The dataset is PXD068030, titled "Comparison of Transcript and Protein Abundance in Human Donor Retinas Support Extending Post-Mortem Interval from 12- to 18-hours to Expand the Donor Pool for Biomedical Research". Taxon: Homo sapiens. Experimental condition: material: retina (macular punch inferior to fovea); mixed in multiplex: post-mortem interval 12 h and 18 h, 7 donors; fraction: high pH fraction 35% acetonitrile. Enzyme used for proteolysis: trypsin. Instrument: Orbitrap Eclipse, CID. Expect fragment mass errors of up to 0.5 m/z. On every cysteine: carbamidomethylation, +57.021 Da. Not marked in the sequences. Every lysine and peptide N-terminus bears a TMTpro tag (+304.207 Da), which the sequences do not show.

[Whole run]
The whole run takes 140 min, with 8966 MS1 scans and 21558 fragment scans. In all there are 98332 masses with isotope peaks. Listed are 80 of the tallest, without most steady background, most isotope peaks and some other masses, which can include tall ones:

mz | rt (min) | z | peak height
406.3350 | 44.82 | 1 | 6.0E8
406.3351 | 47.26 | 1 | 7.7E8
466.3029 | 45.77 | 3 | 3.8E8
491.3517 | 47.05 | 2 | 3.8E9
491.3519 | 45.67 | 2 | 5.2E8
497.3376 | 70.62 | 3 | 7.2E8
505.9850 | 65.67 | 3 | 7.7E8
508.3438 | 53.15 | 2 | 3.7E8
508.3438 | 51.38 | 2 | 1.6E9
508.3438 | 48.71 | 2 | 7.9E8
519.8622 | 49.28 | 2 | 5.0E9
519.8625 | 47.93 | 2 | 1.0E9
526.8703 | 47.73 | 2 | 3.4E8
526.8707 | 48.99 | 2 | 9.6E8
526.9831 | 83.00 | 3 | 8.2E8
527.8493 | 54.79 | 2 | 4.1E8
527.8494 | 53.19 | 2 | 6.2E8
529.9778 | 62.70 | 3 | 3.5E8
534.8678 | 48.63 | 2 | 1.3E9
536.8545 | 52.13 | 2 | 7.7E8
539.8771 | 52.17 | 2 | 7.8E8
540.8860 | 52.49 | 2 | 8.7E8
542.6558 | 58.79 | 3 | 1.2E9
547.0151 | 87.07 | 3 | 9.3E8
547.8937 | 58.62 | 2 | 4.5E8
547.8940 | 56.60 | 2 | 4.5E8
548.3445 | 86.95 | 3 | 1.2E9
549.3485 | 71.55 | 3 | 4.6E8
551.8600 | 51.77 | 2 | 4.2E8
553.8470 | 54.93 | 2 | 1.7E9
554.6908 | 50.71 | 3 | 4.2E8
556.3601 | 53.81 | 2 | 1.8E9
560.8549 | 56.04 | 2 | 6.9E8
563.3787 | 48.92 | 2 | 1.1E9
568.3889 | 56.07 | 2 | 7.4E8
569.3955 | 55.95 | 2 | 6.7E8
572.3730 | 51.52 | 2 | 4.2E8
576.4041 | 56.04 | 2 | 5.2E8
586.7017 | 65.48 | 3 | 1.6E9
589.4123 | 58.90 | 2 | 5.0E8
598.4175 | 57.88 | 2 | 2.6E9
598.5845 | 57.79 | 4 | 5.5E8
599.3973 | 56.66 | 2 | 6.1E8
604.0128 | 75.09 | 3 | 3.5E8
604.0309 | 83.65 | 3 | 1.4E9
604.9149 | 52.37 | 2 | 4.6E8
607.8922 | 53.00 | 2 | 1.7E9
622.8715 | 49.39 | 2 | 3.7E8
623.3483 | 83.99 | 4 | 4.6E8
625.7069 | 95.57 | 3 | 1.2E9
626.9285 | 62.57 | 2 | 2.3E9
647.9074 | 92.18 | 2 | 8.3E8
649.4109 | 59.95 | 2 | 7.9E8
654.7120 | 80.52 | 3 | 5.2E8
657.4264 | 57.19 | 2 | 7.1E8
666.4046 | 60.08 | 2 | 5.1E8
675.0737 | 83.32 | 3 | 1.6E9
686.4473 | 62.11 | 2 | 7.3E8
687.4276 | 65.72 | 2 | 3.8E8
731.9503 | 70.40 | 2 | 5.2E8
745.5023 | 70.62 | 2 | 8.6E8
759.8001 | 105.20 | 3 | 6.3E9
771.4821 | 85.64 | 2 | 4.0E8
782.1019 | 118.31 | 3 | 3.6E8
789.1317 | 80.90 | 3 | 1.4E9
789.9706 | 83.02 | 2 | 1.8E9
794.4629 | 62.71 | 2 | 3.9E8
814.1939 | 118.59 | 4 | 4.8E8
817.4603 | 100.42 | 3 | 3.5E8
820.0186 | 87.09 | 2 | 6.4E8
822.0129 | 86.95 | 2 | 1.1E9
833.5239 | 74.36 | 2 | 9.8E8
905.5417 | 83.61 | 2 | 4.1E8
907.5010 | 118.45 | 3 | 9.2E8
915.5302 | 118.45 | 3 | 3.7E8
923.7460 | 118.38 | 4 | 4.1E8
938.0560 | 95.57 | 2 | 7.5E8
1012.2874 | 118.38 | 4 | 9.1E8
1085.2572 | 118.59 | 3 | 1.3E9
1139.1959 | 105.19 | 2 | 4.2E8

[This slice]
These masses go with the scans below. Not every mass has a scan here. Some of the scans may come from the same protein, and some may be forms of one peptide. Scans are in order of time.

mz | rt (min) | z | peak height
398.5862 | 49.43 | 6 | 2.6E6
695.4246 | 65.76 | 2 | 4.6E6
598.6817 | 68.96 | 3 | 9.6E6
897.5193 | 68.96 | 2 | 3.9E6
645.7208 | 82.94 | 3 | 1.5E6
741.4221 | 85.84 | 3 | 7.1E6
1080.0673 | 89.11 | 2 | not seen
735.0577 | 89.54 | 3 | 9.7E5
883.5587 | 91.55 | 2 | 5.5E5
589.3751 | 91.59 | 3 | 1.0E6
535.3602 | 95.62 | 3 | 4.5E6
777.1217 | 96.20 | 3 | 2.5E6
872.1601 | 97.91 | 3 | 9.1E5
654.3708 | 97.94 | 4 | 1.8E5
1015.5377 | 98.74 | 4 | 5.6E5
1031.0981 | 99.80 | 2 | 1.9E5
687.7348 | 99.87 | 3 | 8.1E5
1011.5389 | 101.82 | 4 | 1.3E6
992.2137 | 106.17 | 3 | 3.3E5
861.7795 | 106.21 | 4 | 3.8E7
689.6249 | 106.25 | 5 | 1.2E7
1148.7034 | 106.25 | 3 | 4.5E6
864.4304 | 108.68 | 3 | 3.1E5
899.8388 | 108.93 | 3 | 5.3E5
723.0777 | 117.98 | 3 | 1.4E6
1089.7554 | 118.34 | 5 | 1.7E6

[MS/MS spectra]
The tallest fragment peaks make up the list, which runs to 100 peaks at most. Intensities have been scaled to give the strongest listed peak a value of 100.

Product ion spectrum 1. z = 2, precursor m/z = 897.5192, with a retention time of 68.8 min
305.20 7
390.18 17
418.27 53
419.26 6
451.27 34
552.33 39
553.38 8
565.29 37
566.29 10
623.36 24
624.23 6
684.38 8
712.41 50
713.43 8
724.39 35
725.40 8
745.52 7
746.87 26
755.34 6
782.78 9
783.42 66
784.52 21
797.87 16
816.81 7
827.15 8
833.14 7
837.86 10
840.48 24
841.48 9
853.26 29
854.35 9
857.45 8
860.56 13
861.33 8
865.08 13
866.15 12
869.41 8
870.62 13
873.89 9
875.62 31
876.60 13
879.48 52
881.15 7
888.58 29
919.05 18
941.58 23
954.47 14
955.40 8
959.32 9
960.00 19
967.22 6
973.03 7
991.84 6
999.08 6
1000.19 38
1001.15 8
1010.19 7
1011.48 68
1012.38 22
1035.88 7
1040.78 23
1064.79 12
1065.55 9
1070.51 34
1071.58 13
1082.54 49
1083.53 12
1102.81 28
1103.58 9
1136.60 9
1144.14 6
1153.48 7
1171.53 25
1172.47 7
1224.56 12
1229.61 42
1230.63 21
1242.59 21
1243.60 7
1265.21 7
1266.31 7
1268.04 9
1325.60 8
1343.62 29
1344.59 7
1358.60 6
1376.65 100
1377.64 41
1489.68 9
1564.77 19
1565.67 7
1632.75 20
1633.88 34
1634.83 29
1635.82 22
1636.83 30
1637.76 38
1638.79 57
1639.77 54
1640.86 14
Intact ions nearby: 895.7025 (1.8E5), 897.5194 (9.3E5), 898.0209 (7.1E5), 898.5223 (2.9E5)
First choice: IFFAGTETATK
Assignment confidence: 99%
Source protein: Amine oxidase [flavin-containing] A (MAOA, P21397)
Peak assignments:
1376.65 y10
1011.48 y7
783.42 b4
418.27 b1
712.41 b3
1082.54 y8
1229.61 y9
1377.64 y10 isotope
552.33 y2
565.29 b2
724.39 y4
1070.51 b7
451.27 y1
1343.62 b10
888.58 prec-H2O 2+
1171.53 b8
840.48 b5
623.36 y3
941.58 b6
1012.38 y7 isotope
1230.63 y9 isotope
1242.59 b9
784.52 b4 isotope
390.18 a1
954.47 y6
1071.58 b7 isotope
1083.53 y8 isotope
1224.56 b9-H2O
566.29 b2 isotope
841.48 b5 isotope
553.38 y2 isotope
713.43 b3 isotope
1325.60 b10-H2O
684.38 a3
955.40 y6 isotope
725.40 y4 isotope
1243.60 b9 isotope
1172.47 b8 isotope
1344.59 b10 isotope
1153.48 b8-H2O
419.26 b1 isotope
624.23 y3 isotope
755.34 a4
1358.60 y10-H2O

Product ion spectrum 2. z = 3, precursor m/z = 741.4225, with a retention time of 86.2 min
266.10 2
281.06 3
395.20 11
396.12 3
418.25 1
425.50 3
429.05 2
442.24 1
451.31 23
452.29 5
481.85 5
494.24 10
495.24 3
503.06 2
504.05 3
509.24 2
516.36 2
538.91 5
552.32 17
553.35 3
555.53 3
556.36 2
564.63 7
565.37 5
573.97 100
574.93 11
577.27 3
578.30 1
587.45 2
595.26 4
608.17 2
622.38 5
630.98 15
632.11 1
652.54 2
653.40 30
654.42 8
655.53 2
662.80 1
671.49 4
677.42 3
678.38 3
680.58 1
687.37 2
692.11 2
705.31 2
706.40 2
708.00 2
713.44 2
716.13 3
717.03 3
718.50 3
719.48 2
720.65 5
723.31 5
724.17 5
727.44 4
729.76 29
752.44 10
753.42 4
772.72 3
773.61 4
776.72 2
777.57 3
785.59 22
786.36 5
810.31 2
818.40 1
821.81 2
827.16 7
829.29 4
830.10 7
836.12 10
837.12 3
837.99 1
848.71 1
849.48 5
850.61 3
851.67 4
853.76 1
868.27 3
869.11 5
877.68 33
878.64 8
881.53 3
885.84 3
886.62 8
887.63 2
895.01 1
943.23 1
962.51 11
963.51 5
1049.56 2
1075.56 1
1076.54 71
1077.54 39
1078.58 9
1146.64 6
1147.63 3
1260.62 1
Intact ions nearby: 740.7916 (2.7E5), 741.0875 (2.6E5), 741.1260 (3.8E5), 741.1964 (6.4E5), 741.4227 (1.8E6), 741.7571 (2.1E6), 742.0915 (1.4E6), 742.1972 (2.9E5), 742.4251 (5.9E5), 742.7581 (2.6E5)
First choice: IWNMLNPPAEVTTK
Assignment confidence: 99%
Source protein: X-ray repair cross-complementing protein 5 (XRCC5, P13010)
Peak assignments:
573.97 y8 2+
1076.54 b6
1077.54 b6 isotope
877.68 b13-H2O 2+
653.40 y3
451.31 y1
785.59 b11 2+
552.32 y2
630.98 y9 2+
962.51 b5
836.12 b12 2+
752.44 y4
654.42 y3 isotope
1146.64 y8
849.48 b4
963.51 b5 isotope
452.29 y1 isotope
753.42 y4 isotope
671.49 b9 2+
1147.63 y8 isotope
881.53 y5
718.50 b3
553.35 y2 isotope
850.61 b4 isotope
1049.56 y7
687.37 y10 2+
719.48 b3 isotope

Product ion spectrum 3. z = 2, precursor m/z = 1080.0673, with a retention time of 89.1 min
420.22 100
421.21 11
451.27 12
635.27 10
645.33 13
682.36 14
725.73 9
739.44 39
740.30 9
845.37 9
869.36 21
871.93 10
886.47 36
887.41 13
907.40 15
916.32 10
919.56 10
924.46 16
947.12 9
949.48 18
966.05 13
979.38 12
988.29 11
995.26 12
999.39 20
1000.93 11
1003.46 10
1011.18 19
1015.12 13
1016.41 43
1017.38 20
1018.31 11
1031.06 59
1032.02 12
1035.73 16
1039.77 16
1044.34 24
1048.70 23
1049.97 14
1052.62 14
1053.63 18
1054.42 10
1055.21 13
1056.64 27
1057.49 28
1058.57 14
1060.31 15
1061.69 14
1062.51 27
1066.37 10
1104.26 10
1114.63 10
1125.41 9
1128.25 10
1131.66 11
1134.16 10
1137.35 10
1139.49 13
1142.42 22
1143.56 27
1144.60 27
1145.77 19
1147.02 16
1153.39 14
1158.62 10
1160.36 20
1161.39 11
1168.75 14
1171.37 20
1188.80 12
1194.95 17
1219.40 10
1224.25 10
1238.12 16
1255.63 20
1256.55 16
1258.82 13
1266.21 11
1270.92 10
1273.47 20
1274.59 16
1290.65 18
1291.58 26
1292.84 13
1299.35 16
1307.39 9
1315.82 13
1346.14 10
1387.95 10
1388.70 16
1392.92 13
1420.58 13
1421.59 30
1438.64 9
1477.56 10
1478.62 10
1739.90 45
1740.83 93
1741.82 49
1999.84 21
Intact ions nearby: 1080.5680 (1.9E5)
First choice: N[+0.9840]SQSFFSGLFGGSSK
Assignment confidence: 98%
Source protein: Alpha-soluble NSF attachment protein (NAPA, P54920)
Peak assignments:
420.22 b1
1739.90 y14
1016.41 b6
739.44 y5
886.47 y6
1056.64 y8
1143.56 y9
1142.42 b8-H2O
869.36 b5
999.39 b6-NH3 or y7
1160.36 b8
1017.38 b6 isotope
1273.47 b9
1255.63 b9-H2O
1290.65 y10
1274.59 b9 isotope
682.36 y4
887.41 y6 isotope
1420.58 b10
451.27 y1
1161.39 b8 isotope
421.21 b1 isotope
1477.56 b11
635.27 b3
1478.62 b11 isotope
740.30 y5 isotope

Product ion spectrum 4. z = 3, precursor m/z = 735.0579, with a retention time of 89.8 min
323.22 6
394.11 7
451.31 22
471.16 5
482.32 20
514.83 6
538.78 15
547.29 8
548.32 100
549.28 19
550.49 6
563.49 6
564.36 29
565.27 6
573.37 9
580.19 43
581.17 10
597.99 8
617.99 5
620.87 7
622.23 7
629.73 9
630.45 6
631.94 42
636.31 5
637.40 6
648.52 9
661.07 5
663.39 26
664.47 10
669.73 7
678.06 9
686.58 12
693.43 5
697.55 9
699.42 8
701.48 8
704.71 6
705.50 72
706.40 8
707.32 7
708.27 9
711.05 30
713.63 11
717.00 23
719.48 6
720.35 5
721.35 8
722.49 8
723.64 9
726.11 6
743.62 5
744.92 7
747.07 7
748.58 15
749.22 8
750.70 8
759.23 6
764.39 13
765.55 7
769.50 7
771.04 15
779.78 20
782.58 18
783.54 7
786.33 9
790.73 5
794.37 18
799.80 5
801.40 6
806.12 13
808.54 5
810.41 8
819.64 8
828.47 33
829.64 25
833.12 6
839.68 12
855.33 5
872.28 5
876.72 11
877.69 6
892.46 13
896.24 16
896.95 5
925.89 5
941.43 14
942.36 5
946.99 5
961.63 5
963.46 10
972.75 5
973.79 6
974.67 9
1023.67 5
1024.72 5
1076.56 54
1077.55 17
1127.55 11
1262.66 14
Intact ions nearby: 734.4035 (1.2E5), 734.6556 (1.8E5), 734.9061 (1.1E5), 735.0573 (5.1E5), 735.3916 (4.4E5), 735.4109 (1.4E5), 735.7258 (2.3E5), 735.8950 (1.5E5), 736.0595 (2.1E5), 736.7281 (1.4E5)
First choice: MNTLQAIWM[+15.9949]MDPK
Assignment confidence: 85%
Other contenders: MNTLQAIWMM[+15.9949]DPK [15%]
Localization is not certain.
Source protein: Heat shock protein 75 kDa, mitochondrial (TRAP1, Q12931)
Peak assignments under the best match:
548.32 y2
705.50 b9 2+
1076.56 b7
631.94 b8 2+
828.47 b11 2+
564.36 y6 2+
663.39 y3
451.31 y1
482.32 b6 2+
549.28 y2 isotope
794.37 y4
1077.55 b7 isotope
538.78 b7 2+
771.04 b10 2+
941.43 y5
1262.66 b8
892.46 b5
764.39 b4
1127.55 y6
963.46 b6
664.47 y3 isotope
620.87 y7 2+
765.55 b4 isotope
942.36 y5 isotope
471.16 y5 2+

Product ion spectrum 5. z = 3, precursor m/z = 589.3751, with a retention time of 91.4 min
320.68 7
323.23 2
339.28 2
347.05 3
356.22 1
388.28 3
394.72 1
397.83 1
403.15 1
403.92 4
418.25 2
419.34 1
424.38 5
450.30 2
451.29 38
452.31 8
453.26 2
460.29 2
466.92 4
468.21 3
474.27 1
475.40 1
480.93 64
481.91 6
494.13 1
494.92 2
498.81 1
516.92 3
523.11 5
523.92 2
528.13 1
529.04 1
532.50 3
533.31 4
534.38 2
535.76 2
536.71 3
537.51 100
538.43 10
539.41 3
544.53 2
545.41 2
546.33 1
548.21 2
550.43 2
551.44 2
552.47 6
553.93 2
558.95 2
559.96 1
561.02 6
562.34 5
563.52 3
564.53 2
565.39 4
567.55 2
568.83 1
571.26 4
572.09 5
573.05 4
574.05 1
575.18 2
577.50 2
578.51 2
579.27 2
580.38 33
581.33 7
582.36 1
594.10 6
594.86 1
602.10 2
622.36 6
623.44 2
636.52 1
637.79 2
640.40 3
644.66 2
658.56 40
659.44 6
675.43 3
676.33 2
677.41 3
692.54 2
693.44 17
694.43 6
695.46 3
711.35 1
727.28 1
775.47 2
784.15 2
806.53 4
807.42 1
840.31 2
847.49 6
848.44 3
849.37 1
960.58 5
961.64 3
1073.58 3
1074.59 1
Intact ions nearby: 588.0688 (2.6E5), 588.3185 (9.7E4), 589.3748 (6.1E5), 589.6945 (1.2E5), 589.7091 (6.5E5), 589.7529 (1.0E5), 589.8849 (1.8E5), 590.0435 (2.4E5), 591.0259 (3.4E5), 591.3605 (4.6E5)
First choice: LGFPQILLEK
Assignment confidence: 99%
Source protein: Rho GTPase-activating protein 39 (ARHGAP39, Q9C0H5)
Peak assignments:
537.51 b7 2+
480.93 b6 2+
658.56 b9 2+
451.29 y1
580.38 y2
693.44 y3
452.31 y1 isotope
581.33 y2 isotope
694.43 y3 isotope
847.49 b5
622.36 b3
960.58 b6
562.34 y2-H2O
806.53 y4
961.64 b6 isotope
848.44 b5 isotope
1073.58 b7
563.52 y2-H2O isotope
460.29 y5 2+
623.44 b3 isotope
418.25 b1
1074.59 b7 isotope
807.42 y4 isotope

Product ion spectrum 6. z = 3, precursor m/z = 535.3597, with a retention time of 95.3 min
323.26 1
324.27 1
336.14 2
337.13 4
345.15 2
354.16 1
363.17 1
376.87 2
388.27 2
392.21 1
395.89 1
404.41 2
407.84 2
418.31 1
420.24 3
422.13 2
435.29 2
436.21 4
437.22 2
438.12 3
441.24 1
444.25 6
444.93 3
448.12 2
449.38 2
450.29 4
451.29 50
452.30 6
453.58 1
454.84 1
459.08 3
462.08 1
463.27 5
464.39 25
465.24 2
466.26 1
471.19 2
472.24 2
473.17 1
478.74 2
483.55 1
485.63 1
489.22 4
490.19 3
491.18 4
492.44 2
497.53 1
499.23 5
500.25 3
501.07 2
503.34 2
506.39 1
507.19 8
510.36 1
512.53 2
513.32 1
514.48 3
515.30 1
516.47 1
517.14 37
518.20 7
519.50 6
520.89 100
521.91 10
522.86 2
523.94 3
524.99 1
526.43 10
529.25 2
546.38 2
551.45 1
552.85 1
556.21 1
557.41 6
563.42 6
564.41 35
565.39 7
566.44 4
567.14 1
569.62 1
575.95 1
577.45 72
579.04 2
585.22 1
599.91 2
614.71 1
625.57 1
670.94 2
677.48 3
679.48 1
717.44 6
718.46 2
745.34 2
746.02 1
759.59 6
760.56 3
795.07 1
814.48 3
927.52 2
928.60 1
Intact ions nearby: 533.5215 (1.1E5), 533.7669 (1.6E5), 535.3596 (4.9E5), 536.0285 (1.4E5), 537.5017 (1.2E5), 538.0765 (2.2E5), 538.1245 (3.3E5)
First choice: ADLIPLLLK
Assignment confidence: 65%
Other contenders: IPALDLLIK [30%]
The evidence is split between these peptides.
Source protein: Ankyrin repeat domain-containing protein 27 (ANKRD27, Q96NW4), if the peptide is right
Peak assignments under the best match:
520.89 b7 2+
577.45 b8 2+
451.29 y1
564.41 y2
464.39 b6 2+
565.39 y2 isotope
557.41 y7 2+
452.30 y1 isotope
717.44 b4
463.27 a2
491.18 b2
677.48 y3
814.48 b5
718.46 b4 isotope

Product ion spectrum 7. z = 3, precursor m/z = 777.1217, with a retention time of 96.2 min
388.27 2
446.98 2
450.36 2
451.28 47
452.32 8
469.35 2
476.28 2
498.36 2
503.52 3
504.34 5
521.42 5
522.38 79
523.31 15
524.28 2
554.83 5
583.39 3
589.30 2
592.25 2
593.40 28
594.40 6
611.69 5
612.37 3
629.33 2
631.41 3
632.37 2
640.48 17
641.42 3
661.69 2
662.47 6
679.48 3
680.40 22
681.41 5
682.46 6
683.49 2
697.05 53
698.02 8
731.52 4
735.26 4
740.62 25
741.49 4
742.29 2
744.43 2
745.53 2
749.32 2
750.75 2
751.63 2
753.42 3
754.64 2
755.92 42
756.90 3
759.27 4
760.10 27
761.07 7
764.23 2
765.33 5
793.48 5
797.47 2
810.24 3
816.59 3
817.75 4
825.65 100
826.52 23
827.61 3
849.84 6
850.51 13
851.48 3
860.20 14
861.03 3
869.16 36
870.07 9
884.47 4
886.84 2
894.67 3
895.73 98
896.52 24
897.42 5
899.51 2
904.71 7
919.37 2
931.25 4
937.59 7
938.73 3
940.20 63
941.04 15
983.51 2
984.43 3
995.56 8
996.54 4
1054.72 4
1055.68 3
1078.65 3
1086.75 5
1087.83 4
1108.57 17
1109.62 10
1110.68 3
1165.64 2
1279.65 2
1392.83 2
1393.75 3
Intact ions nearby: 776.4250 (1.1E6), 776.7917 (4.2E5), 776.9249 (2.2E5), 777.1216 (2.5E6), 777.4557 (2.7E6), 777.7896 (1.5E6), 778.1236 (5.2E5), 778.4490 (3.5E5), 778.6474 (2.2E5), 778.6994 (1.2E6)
First choice: MFDVVVIGGGISGLSAAK
Assignment confidence: 99%
Source protein: Amine oxidase [flavin-containing] A (MAOA, P21397)
Peak assignments:
825.65 b14 2+
895.73 b16-H2O 2+
522.38 y2
940.20 b17 2+
697.05 b11 2+
451.28 y1
869.16 b15 2+
593.40 y3
760.10 b13-H2O 2+
740.62 b12 2+
680.40 y4
640.48 b10 2+
1108.57 b7
523.31 y2 isotope
860.20 b15-H2O 2+
850.51 y6
1109.62 b7 isotope
452.32 y1 isotope
995.56 b6
937.59 y7
594.40 y3 isotope
681.41 y4 isotope
793.48 y5
504.34 y2-H2O
996.54 b6 isotope
851.48 y6 isotope
938.73 y7 isotope
1393.75 b11 isotope
1392.83 b11
797.47 b4
1165.64 b8
1279.65 b10

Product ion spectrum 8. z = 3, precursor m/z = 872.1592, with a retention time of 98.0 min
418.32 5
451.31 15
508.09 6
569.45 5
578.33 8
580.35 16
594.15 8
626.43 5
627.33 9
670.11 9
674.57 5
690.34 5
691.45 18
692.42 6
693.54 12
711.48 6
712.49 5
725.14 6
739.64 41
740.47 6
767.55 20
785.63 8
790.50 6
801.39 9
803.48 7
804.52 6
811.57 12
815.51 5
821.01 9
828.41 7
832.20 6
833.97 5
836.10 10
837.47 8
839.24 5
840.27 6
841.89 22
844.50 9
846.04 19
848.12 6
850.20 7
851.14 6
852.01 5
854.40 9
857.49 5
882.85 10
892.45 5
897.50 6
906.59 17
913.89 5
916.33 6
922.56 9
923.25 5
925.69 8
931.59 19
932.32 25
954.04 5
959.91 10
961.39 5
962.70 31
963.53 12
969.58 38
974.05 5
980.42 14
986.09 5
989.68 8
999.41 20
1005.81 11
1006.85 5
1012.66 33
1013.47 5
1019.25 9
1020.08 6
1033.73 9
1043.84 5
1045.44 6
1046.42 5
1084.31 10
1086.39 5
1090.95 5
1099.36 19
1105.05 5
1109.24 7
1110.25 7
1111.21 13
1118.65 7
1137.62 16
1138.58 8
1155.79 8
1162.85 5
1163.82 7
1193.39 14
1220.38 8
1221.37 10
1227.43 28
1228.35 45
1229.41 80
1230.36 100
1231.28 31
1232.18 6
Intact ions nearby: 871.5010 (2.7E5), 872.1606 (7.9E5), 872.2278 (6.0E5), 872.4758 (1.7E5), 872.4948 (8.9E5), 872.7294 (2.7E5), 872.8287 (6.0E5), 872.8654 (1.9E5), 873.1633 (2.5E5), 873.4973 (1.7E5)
First choice: LCLPSFDKLELLECIR
Assignment confidence: 99%
Source protein: Branched-chain-amino-acid aminotransferase, mitochondrial (BCAT2, O15382)
Peak assignments:
739.64 y9 2+
962.70 y13 2+
932.32 y7
841.89 b9 2+
1099.36 y15 2+
691.45 b3
906.59 b10 2+
1137.62 b7
1084.31 b13 2+
1019.25 y14 2+
578.33 b2
1138.58 b7 isotope
803.48 y6
692.42 b3 isotope
418.32 b1
690.34 y5
857.49 b5-H2O

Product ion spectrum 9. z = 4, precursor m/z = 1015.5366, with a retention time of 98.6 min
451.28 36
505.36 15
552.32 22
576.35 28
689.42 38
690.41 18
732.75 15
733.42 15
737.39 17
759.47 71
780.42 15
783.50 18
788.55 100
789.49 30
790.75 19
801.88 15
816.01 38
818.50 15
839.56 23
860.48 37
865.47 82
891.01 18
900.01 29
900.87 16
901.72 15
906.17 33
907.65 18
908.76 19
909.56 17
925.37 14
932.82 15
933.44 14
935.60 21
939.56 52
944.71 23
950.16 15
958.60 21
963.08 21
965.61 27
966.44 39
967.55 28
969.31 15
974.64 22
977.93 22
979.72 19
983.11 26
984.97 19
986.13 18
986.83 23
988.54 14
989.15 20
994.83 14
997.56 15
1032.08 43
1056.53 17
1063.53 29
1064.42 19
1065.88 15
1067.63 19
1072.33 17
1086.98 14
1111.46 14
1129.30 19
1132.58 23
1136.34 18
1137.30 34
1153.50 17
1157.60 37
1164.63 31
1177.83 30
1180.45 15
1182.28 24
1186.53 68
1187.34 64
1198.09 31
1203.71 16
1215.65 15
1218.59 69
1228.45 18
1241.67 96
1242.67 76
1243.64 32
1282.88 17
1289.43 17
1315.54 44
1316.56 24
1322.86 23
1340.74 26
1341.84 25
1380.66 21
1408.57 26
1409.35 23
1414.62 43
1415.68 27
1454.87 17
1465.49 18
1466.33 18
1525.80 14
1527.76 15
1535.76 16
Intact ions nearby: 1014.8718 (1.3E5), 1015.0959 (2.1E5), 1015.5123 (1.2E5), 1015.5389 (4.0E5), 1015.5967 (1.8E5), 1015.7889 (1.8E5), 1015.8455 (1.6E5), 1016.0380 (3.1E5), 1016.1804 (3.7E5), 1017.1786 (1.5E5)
First choice: LTKEEILENWNM[+15.9949]FVGSQATNYGEDLTK
Assignment confidence: 99%
Source protein: Reticulocalbin-1 (RCN1, Q15293)
Peak assignments:
1186.53 b14 2+
966.44 y6
816.01 y12 2+
451.28 y1
1137.30 b13 2+
1063.53 b12 2+ or b4-NH3
1322.86 b6 or b17 2+
552.32 y2
780.42 y4
1525.80 y11-H2O

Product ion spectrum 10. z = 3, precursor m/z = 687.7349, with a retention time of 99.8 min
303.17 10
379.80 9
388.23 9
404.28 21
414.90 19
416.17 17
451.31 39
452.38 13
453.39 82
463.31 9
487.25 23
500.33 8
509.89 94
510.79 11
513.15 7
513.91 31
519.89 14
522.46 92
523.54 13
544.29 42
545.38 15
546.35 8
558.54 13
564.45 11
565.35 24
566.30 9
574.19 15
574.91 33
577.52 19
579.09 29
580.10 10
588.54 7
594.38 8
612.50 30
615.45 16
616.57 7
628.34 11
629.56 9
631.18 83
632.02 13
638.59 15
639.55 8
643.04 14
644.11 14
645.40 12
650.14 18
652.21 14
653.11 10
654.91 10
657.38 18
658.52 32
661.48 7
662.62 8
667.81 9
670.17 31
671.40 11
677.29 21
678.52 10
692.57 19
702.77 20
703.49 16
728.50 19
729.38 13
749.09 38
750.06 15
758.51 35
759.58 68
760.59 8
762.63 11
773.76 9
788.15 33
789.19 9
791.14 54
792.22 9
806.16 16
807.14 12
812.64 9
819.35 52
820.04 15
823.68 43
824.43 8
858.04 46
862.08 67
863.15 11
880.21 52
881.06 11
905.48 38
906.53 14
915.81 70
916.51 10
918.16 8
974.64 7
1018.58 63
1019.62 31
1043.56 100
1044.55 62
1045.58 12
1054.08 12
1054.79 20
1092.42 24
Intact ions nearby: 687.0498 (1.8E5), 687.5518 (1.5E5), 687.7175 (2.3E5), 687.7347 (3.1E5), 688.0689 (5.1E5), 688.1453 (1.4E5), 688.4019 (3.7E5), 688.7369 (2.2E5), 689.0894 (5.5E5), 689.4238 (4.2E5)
First choice: VPSGLFIPSMAIGAIAGR
Assignment confidence: 99%
Source protein: H(+)/Cl(-) exchange transporter 3 (CLCN3, P51790)
Peak assignments:
1043.56 y11
522.46 y11 2+
915.81 b16 2+
759.58 b12 2+
1018.58 b7
1044.55 y11 isotope
880.21 b15 2+
823.68 b14 2+
544.29 y6
905.48 b6
758.51 b5
788.15 b13 2+
658.52 b10-H2O 2+
1019.62 b7 isotope
579.09 y12 2+
487.25 y5
404.28 b1
728.50 y8
657.38 y7
416.17 y4
545.38 y6 isotope
906.53 b6 isotope
645.40 b4
303.17 y3
513.15 y11-H2O 2+
588.54 b3

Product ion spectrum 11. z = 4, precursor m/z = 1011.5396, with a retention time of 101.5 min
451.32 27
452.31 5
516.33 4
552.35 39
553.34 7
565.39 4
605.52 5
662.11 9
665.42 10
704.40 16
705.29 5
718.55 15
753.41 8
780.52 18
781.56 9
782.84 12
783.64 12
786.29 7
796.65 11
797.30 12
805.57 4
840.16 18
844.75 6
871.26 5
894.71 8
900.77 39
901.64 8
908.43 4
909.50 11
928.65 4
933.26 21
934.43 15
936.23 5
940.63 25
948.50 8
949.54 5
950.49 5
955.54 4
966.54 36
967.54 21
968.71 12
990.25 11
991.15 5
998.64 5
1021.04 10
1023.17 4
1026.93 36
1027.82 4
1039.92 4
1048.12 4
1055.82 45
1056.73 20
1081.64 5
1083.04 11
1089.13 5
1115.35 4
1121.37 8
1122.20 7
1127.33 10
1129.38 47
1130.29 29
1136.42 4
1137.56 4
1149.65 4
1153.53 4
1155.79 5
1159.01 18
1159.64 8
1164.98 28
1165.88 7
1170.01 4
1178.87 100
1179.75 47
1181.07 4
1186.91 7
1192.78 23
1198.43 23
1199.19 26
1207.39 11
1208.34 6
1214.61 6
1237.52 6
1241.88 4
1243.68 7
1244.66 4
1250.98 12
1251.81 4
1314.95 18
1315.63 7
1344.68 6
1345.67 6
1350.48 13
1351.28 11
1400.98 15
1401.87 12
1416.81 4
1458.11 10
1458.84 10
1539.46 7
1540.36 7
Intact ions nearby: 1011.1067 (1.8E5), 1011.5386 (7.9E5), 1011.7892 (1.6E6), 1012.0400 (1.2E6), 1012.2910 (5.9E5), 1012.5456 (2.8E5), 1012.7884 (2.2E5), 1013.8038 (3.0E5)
Relative to scan 9, the neutral mass is about 15.99 Da lighter. Shared peaks include that scan's y1, y2, y4 and y6. Moved by the same mass, divided by the ion's charge: that scan's b13 2+ to 1129.38, b14 2+ to 1178.87.
First choice: LTKEEILENWNMFVGSQATNYGEDLTK
Assignment confidence: 99%
Source protein: Reticulocalbin-1 (RCN1, Q15293)
Peak assignments:
1178.87 b14 2+
1129.38 b13 2+
1055.82 b12 2+
552.35 y2
966.54 y6
451.32 y1
1192.78 b5-NH3
933.26 b10 2+
780.52 y4
1314.95 b17 2+
840.16 b9 2+
718.55 b7 2+
1400.98 b19 2+
1350.48 b18 2+
1250.98 b16 2+
990.25 b11 2+
1207.39 b15 2+
909.50 y5
1458.11 b20 2+
665.42 y3
662.11 b6 2+
781.56 y4 isotope
948.50 y6-H2O
553.34 y2 isotope
1243.68 y8
1539.46 b21 2+
1344.68 y9
1345.67 y9 isotope
452.31 y1 isotope
1244.66 y8 isotope
565.39 y7 2+

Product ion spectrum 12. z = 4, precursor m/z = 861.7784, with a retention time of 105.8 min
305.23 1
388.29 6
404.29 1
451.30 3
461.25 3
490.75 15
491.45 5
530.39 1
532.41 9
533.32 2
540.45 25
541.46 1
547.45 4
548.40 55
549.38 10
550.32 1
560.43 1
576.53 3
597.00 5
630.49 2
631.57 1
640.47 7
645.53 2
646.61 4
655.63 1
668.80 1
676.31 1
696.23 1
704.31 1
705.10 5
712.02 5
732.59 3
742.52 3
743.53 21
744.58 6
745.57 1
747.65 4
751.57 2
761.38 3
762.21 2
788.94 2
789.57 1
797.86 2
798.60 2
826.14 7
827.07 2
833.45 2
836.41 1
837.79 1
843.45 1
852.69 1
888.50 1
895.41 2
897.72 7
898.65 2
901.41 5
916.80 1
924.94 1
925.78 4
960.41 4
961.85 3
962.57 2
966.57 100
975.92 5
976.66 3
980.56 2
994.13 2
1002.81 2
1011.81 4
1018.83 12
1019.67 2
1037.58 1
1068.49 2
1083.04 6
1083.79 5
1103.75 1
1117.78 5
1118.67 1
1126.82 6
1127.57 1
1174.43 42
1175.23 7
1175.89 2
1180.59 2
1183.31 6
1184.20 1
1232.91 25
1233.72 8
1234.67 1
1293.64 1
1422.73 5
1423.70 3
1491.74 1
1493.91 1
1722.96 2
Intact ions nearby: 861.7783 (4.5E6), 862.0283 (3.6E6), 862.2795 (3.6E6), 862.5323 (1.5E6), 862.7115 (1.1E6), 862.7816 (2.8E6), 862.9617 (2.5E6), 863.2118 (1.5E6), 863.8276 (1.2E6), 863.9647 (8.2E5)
First choice: VLLLPPDVSALATQAEIESIVKPK
Assignment confidence: 99%
Source protein: Reticulon-4 (RTN4, Q9NQC3)
Peak assignments:
548.40 y2
1174.43 b20-H2O 2+
540.45 y4 2+
1232.91 b21 2+
743.53 b4
490.75 y3 2+
1018.83 b17 2+
549.38 y2 isotope
897.72 b15 2+
826.14 y9 2+
640.47 y6 2+
1083.04 b18 2+
1126.82 b19 2+
744.58 b4 isotope
1183.31 b20 2+
705.10 y7 2+
901.41 y20 3+
597.00 y5 2+
1422.73 b11
1117.78 b19-H2O 2+
747.65 b12 2+
925.78 y11 2+
1011.81 y13 2+
451.30 y1
1423.70 b11 isotope
1068.49 y14 2+

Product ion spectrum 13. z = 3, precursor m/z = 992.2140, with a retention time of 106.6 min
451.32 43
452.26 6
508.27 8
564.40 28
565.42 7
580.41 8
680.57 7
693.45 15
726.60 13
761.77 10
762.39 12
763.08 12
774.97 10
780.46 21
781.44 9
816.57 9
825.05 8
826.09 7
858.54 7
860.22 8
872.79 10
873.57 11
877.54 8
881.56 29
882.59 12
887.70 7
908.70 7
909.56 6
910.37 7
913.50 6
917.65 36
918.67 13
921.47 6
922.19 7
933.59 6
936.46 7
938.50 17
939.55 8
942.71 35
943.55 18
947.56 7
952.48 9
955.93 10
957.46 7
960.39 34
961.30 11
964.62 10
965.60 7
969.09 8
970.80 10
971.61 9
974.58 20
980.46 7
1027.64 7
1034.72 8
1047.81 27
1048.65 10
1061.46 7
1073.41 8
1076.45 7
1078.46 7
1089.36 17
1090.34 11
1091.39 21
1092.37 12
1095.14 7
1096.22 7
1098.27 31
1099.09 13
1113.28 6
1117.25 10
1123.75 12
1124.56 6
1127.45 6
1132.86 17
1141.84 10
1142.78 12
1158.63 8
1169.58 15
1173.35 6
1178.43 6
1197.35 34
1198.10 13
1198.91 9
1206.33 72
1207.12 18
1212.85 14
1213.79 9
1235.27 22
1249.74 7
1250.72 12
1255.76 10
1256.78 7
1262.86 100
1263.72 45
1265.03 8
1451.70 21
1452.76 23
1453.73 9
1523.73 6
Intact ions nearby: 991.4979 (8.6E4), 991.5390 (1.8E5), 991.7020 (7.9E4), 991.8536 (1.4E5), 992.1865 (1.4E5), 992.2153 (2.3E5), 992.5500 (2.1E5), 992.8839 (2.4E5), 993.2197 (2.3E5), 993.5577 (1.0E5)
First choice: FHNIMSNETIGTLAFLTSEIK
Assignment confidence: 99%
Source protein: Ubiquitin conjugation factor E4 A (UBE4A, Q14139)
Peak assignments:
1262.86 b20 2+
1206.33 b19 2+
451.32 y1
917.65 b14 2+
1197.35 b19-H2O 2+
1098.27 b17 2+
881.56 y5
564.40 y2
1047.81 b16 2+
780.46 y4
693.45 y3
1212.85 y8
882.59 y5 isotope
1141.84 b18 2+
774.97 b11 2+
781.44 y4 isotope
1213.79 y8 isotope
816.57 b12-H2O 2+ or b4
947.56 b5
565.42 y2 isotope

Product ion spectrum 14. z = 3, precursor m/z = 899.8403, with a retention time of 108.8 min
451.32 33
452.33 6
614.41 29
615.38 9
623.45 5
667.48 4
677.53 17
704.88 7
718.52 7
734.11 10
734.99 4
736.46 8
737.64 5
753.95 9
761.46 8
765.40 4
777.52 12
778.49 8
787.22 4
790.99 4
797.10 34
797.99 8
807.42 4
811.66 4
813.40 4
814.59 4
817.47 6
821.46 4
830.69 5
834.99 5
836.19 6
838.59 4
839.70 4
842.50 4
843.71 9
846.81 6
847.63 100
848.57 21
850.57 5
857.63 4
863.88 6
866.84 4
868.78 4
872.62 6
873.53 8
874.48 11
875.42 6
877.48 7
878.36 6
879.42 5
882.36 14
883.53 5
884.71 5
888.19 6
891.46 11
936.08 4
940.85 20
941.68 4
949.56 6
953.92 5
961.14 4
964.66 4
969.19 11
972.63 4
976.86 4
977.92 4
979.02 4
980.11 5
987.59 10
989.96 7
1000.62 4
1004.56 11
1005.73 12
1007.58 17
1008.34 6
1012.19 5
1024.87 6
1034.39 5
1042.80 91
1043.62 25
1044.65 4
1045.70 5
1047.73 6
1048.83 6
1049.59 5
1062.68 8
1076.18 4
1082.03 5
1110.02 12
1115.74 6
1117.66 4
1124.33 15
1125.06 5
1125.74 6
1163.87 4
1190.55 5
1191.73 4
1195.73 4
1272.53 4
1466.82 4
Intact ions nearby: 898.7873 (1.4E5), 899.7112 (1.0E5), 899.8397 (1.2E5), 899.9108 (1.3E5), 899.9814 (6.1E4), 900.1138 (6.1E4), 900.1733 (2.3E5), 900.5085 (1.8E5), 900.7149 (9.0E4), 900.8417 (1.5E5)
First choice: EDVISTLQYLNLINYYK
Assignment confidence: 99%
Source protein: Histone acetyltransferase KAT5 (KAT5, Q92993)
Peak assignments:
847.63 b12 2+
1042.80 b15 2+
451.32 y1
614.41 y2
677.53 b9 2+
1124.33 b16 2+
777.52 y3
874.48 y4-NH3
1004.56 y5
969.19 y13 2+
891.46 y4
734.11 b10 2+
987.59 y5-NH3
615.38 y2 isotope
1062.68 b7
873.53 y4-H2O
761.46 b4
452.33 y1 isotope
949.56 b6
875.42 y4-NH3 isotope
1117.66 y6
790.99 b11 2+
1466.82 b10

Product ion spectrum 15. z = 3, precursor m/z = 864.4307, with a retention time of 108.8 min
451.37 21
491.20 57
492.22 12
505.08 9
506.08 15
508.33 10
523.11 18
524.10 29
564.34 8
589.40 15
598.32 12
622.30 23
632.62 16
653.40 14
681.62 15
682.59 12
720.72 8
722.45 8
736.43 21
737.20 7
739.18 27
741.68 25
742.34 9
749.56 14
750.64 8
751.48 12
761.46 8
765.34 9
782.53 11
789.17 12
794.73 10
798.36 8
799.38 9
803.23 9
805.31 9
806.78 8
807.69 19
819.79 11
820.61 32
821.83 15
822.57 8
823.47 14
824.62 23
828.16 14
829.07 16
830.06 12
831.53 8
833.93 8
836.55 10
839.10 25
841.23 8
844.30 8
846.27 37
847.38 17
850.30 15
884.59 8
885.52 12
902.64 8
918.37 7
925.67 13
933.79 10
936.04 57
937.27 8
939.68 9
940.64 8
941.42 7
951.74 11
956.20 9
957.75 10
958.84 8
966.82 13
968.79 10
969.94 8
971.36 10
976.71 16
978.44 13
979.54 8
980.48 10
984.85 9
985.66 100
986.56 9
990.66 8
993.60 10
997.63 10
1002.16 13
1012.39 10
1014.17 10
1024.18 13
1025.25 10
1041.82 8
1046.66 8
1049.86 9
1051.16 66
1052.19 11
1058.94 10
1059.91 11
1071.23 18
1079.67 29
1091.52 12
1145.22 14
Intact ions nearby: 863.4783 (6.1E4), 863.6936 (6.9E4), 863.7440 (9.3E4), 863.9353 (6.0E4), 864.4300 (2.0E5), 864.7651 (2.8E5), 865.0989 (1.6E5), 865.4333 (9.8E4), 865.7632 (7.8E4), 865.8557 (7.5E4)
First choice: NAVFSPSMFGSALQEVMGMQR
Assignment confidence: 99%
Source protein: Rho GTPase-activating protein 39 (ARHGAP39, Q9C0H5)
Peak assignments:
985.66 b16 2+
1051.16 b17 2+
936.04 b15 2+
491.20 y4
1079.67 b18 2+
622.30 y5
736.43 b4
807.69 b13 2+
850.30 y7
589.40 b3
823.47 b5
1145.22 b19 2+
978.44 y8
1002.16 y18 2+
492.22 y4 isotope
1091.52 y9
836.55 y15 2+
902.64 b6-H2O
798.36 b13-H2O 2+
979.54 y8 isotope

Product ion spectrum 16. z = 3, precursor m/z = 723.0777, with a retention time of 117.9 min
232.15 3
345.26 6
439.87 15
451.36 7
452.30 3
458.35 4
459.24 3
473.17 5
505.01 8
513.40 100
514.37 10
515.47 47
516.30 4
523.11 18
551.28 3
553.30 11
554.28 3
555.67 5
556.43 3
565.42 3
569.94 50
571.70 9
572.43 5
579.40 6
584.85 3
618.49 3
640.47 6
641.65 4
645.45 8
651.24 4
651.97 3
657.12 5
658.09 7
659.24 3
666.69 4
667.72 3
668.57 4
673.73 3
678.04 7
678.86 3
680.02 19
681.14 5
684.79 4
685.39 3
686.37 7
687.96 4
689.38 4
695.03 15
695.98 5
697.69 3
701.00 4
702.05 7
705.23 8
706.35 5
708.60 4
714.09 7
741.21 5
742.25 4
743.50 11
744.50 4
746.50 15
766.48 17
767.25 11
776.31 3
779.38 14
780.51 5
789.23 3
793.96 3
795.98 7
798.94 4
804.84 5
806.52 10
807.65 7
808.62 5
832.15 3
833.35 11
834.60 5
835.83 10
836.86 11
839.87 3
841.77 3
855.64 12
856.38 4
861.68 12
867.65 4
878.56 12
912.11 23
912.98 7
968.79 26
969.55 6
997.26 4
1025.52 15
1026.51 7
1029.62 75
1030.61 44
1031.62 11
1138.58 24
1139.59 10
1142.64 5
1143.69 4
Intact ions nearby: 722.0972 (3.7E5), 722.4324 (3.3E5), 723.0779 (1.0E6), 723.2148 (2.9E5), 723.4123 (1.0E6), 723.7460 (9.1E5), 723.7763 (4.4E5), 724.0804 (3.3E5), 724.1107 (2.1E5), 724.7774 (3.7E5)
First choice: TFPEVM[+15.9949]IPVFDILLGR
Assignment confidence: 99%
Source protein: Ubiquitin conjugation factor E4 A (UBE4A, Q14139)
Peak assignments:
513.40 b6 2+
1029.62 y9
569.94 b7 2+
515.47 y9 2+
1030.61 y9 isotope
968.79 b14 2+
1138.58 b7
912.11 b13 2+
439.87 b5 2+
1025.52 b6
695.03 y12 2+
779.38 b4
855.64 b12 2+
878.56 b5
833.35 y7
553.30 b2
1139.59 b7 isotope
571.70 y10 2+
645.45 y11 2+
1026.51 b6 isotope
686.37 y6
345.26 y3
1142.64 y10
780.51 b4 isotope
1143.69 y10 isotope
554.28 b2 isotope
232.15 y2

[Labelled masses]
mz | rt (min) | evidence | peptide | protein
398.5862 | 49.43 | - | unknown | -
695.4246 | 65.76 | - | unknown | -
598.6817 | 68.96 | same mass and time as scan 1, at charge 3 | IFFAGTETATK | MAOA
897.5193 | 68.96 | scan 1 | IFFAGTETATK | MAOA
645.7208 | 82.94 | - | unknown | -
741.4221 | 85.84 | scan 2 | IWNMLNPPAEVTTK | XRCC5
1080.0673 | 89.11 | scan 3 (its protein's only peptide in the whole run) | N[+0.9840]SQSFFSGLFGGSSK | NAPA (rests on one peptide)
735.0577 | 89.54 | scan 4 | MNTLQAIWM[+15.9949]MDPK (site uncertain) | TRAP1
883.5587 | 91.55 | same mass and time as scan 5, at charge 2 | LGFPQILLEK | ARHGAP39
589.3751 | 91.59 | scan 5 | LGFPQILLEK | ARHGAP39
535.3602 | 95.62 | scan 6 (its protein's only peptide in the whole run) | ADLIPLLLK (uncertain) | ANKRD27, if the peptide is right (rests on one peptide)
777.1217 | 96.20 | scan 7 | MFDVVVIGGGISGLSAAK | MAOA
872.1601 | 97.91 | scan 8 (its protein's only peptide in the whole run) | LCLPSFDKLELLECIR | BCAT2 (rests on one peptide)
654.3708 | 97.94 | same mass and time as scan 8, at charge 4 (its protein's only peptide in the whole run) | LCLPSFDKLELLECIR | BCAT2 (rests on one peptide)
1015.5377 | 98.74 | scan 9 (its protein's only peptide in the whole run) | LTKEEILENWNM[+15.9949]FVGSQATNYGEDLTK | RCN1 (rests on one peptide)
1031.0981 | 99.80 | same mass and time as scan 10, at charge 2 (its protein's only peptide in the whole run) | VPSGLFIPSMAIGAIAGR | CLCN3 (rests on one peptide)
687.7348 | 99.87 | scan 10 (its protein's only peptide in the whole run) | VPSGLFIPSMAIGAIAGR | CLCN3 (rests on one peptide)
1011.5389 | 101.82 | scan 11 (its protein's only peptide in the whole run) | LTKEEILENWNMFVGSQATNYGEDLTK | RCN1 (rests on one peptide)
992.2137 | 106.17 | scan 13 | FHNIMSNETIGTLAFLTSEIK | UBE4A
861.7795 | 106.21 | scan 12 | VLLLPPDVSALATQAEIESIVKPK | RTN4
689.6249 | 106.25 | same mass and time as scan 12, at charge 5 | VLLLPPDVSALATQAEIESIVKPK | RTN4
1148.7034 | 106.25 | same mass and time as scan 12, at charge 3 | VLLLPPDVSALATQAEIESIVKPK | RTN4
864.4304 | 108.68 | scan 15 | NAVFSPSMFGSALQEVMGMQR | ARHGAP39
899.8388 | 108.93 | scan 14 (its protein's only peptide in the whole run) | EDVISTLQYLNLINYYK | KAT5 (rests on one peptide)
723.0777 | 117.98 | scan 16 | TFPEVM[+15.9949]IPVFDILLGR | UBE4A
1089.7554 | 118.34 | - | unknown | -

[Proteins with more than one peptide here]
- Scans 1 and 7: 2 peptides of Amine oxidase [flavin-containing] A (MAOA, P21397). These scans cover residues 13-30 and 430-440 of its 527 residues.
- Scans 5 and 15: 2 peptides of Rho GTPase-activating protein 39 (ARHGAP39, Q9C0H5). These scans cover residues 625-634 and 880-900 of its 1083 residues.
- Scans 13 and 16: 2 peptides of Ubiquitin conjugation factor E4 A (UBE4A, Q14139). These scans cover residues 264-279 and 845-865 of its 1066 residues.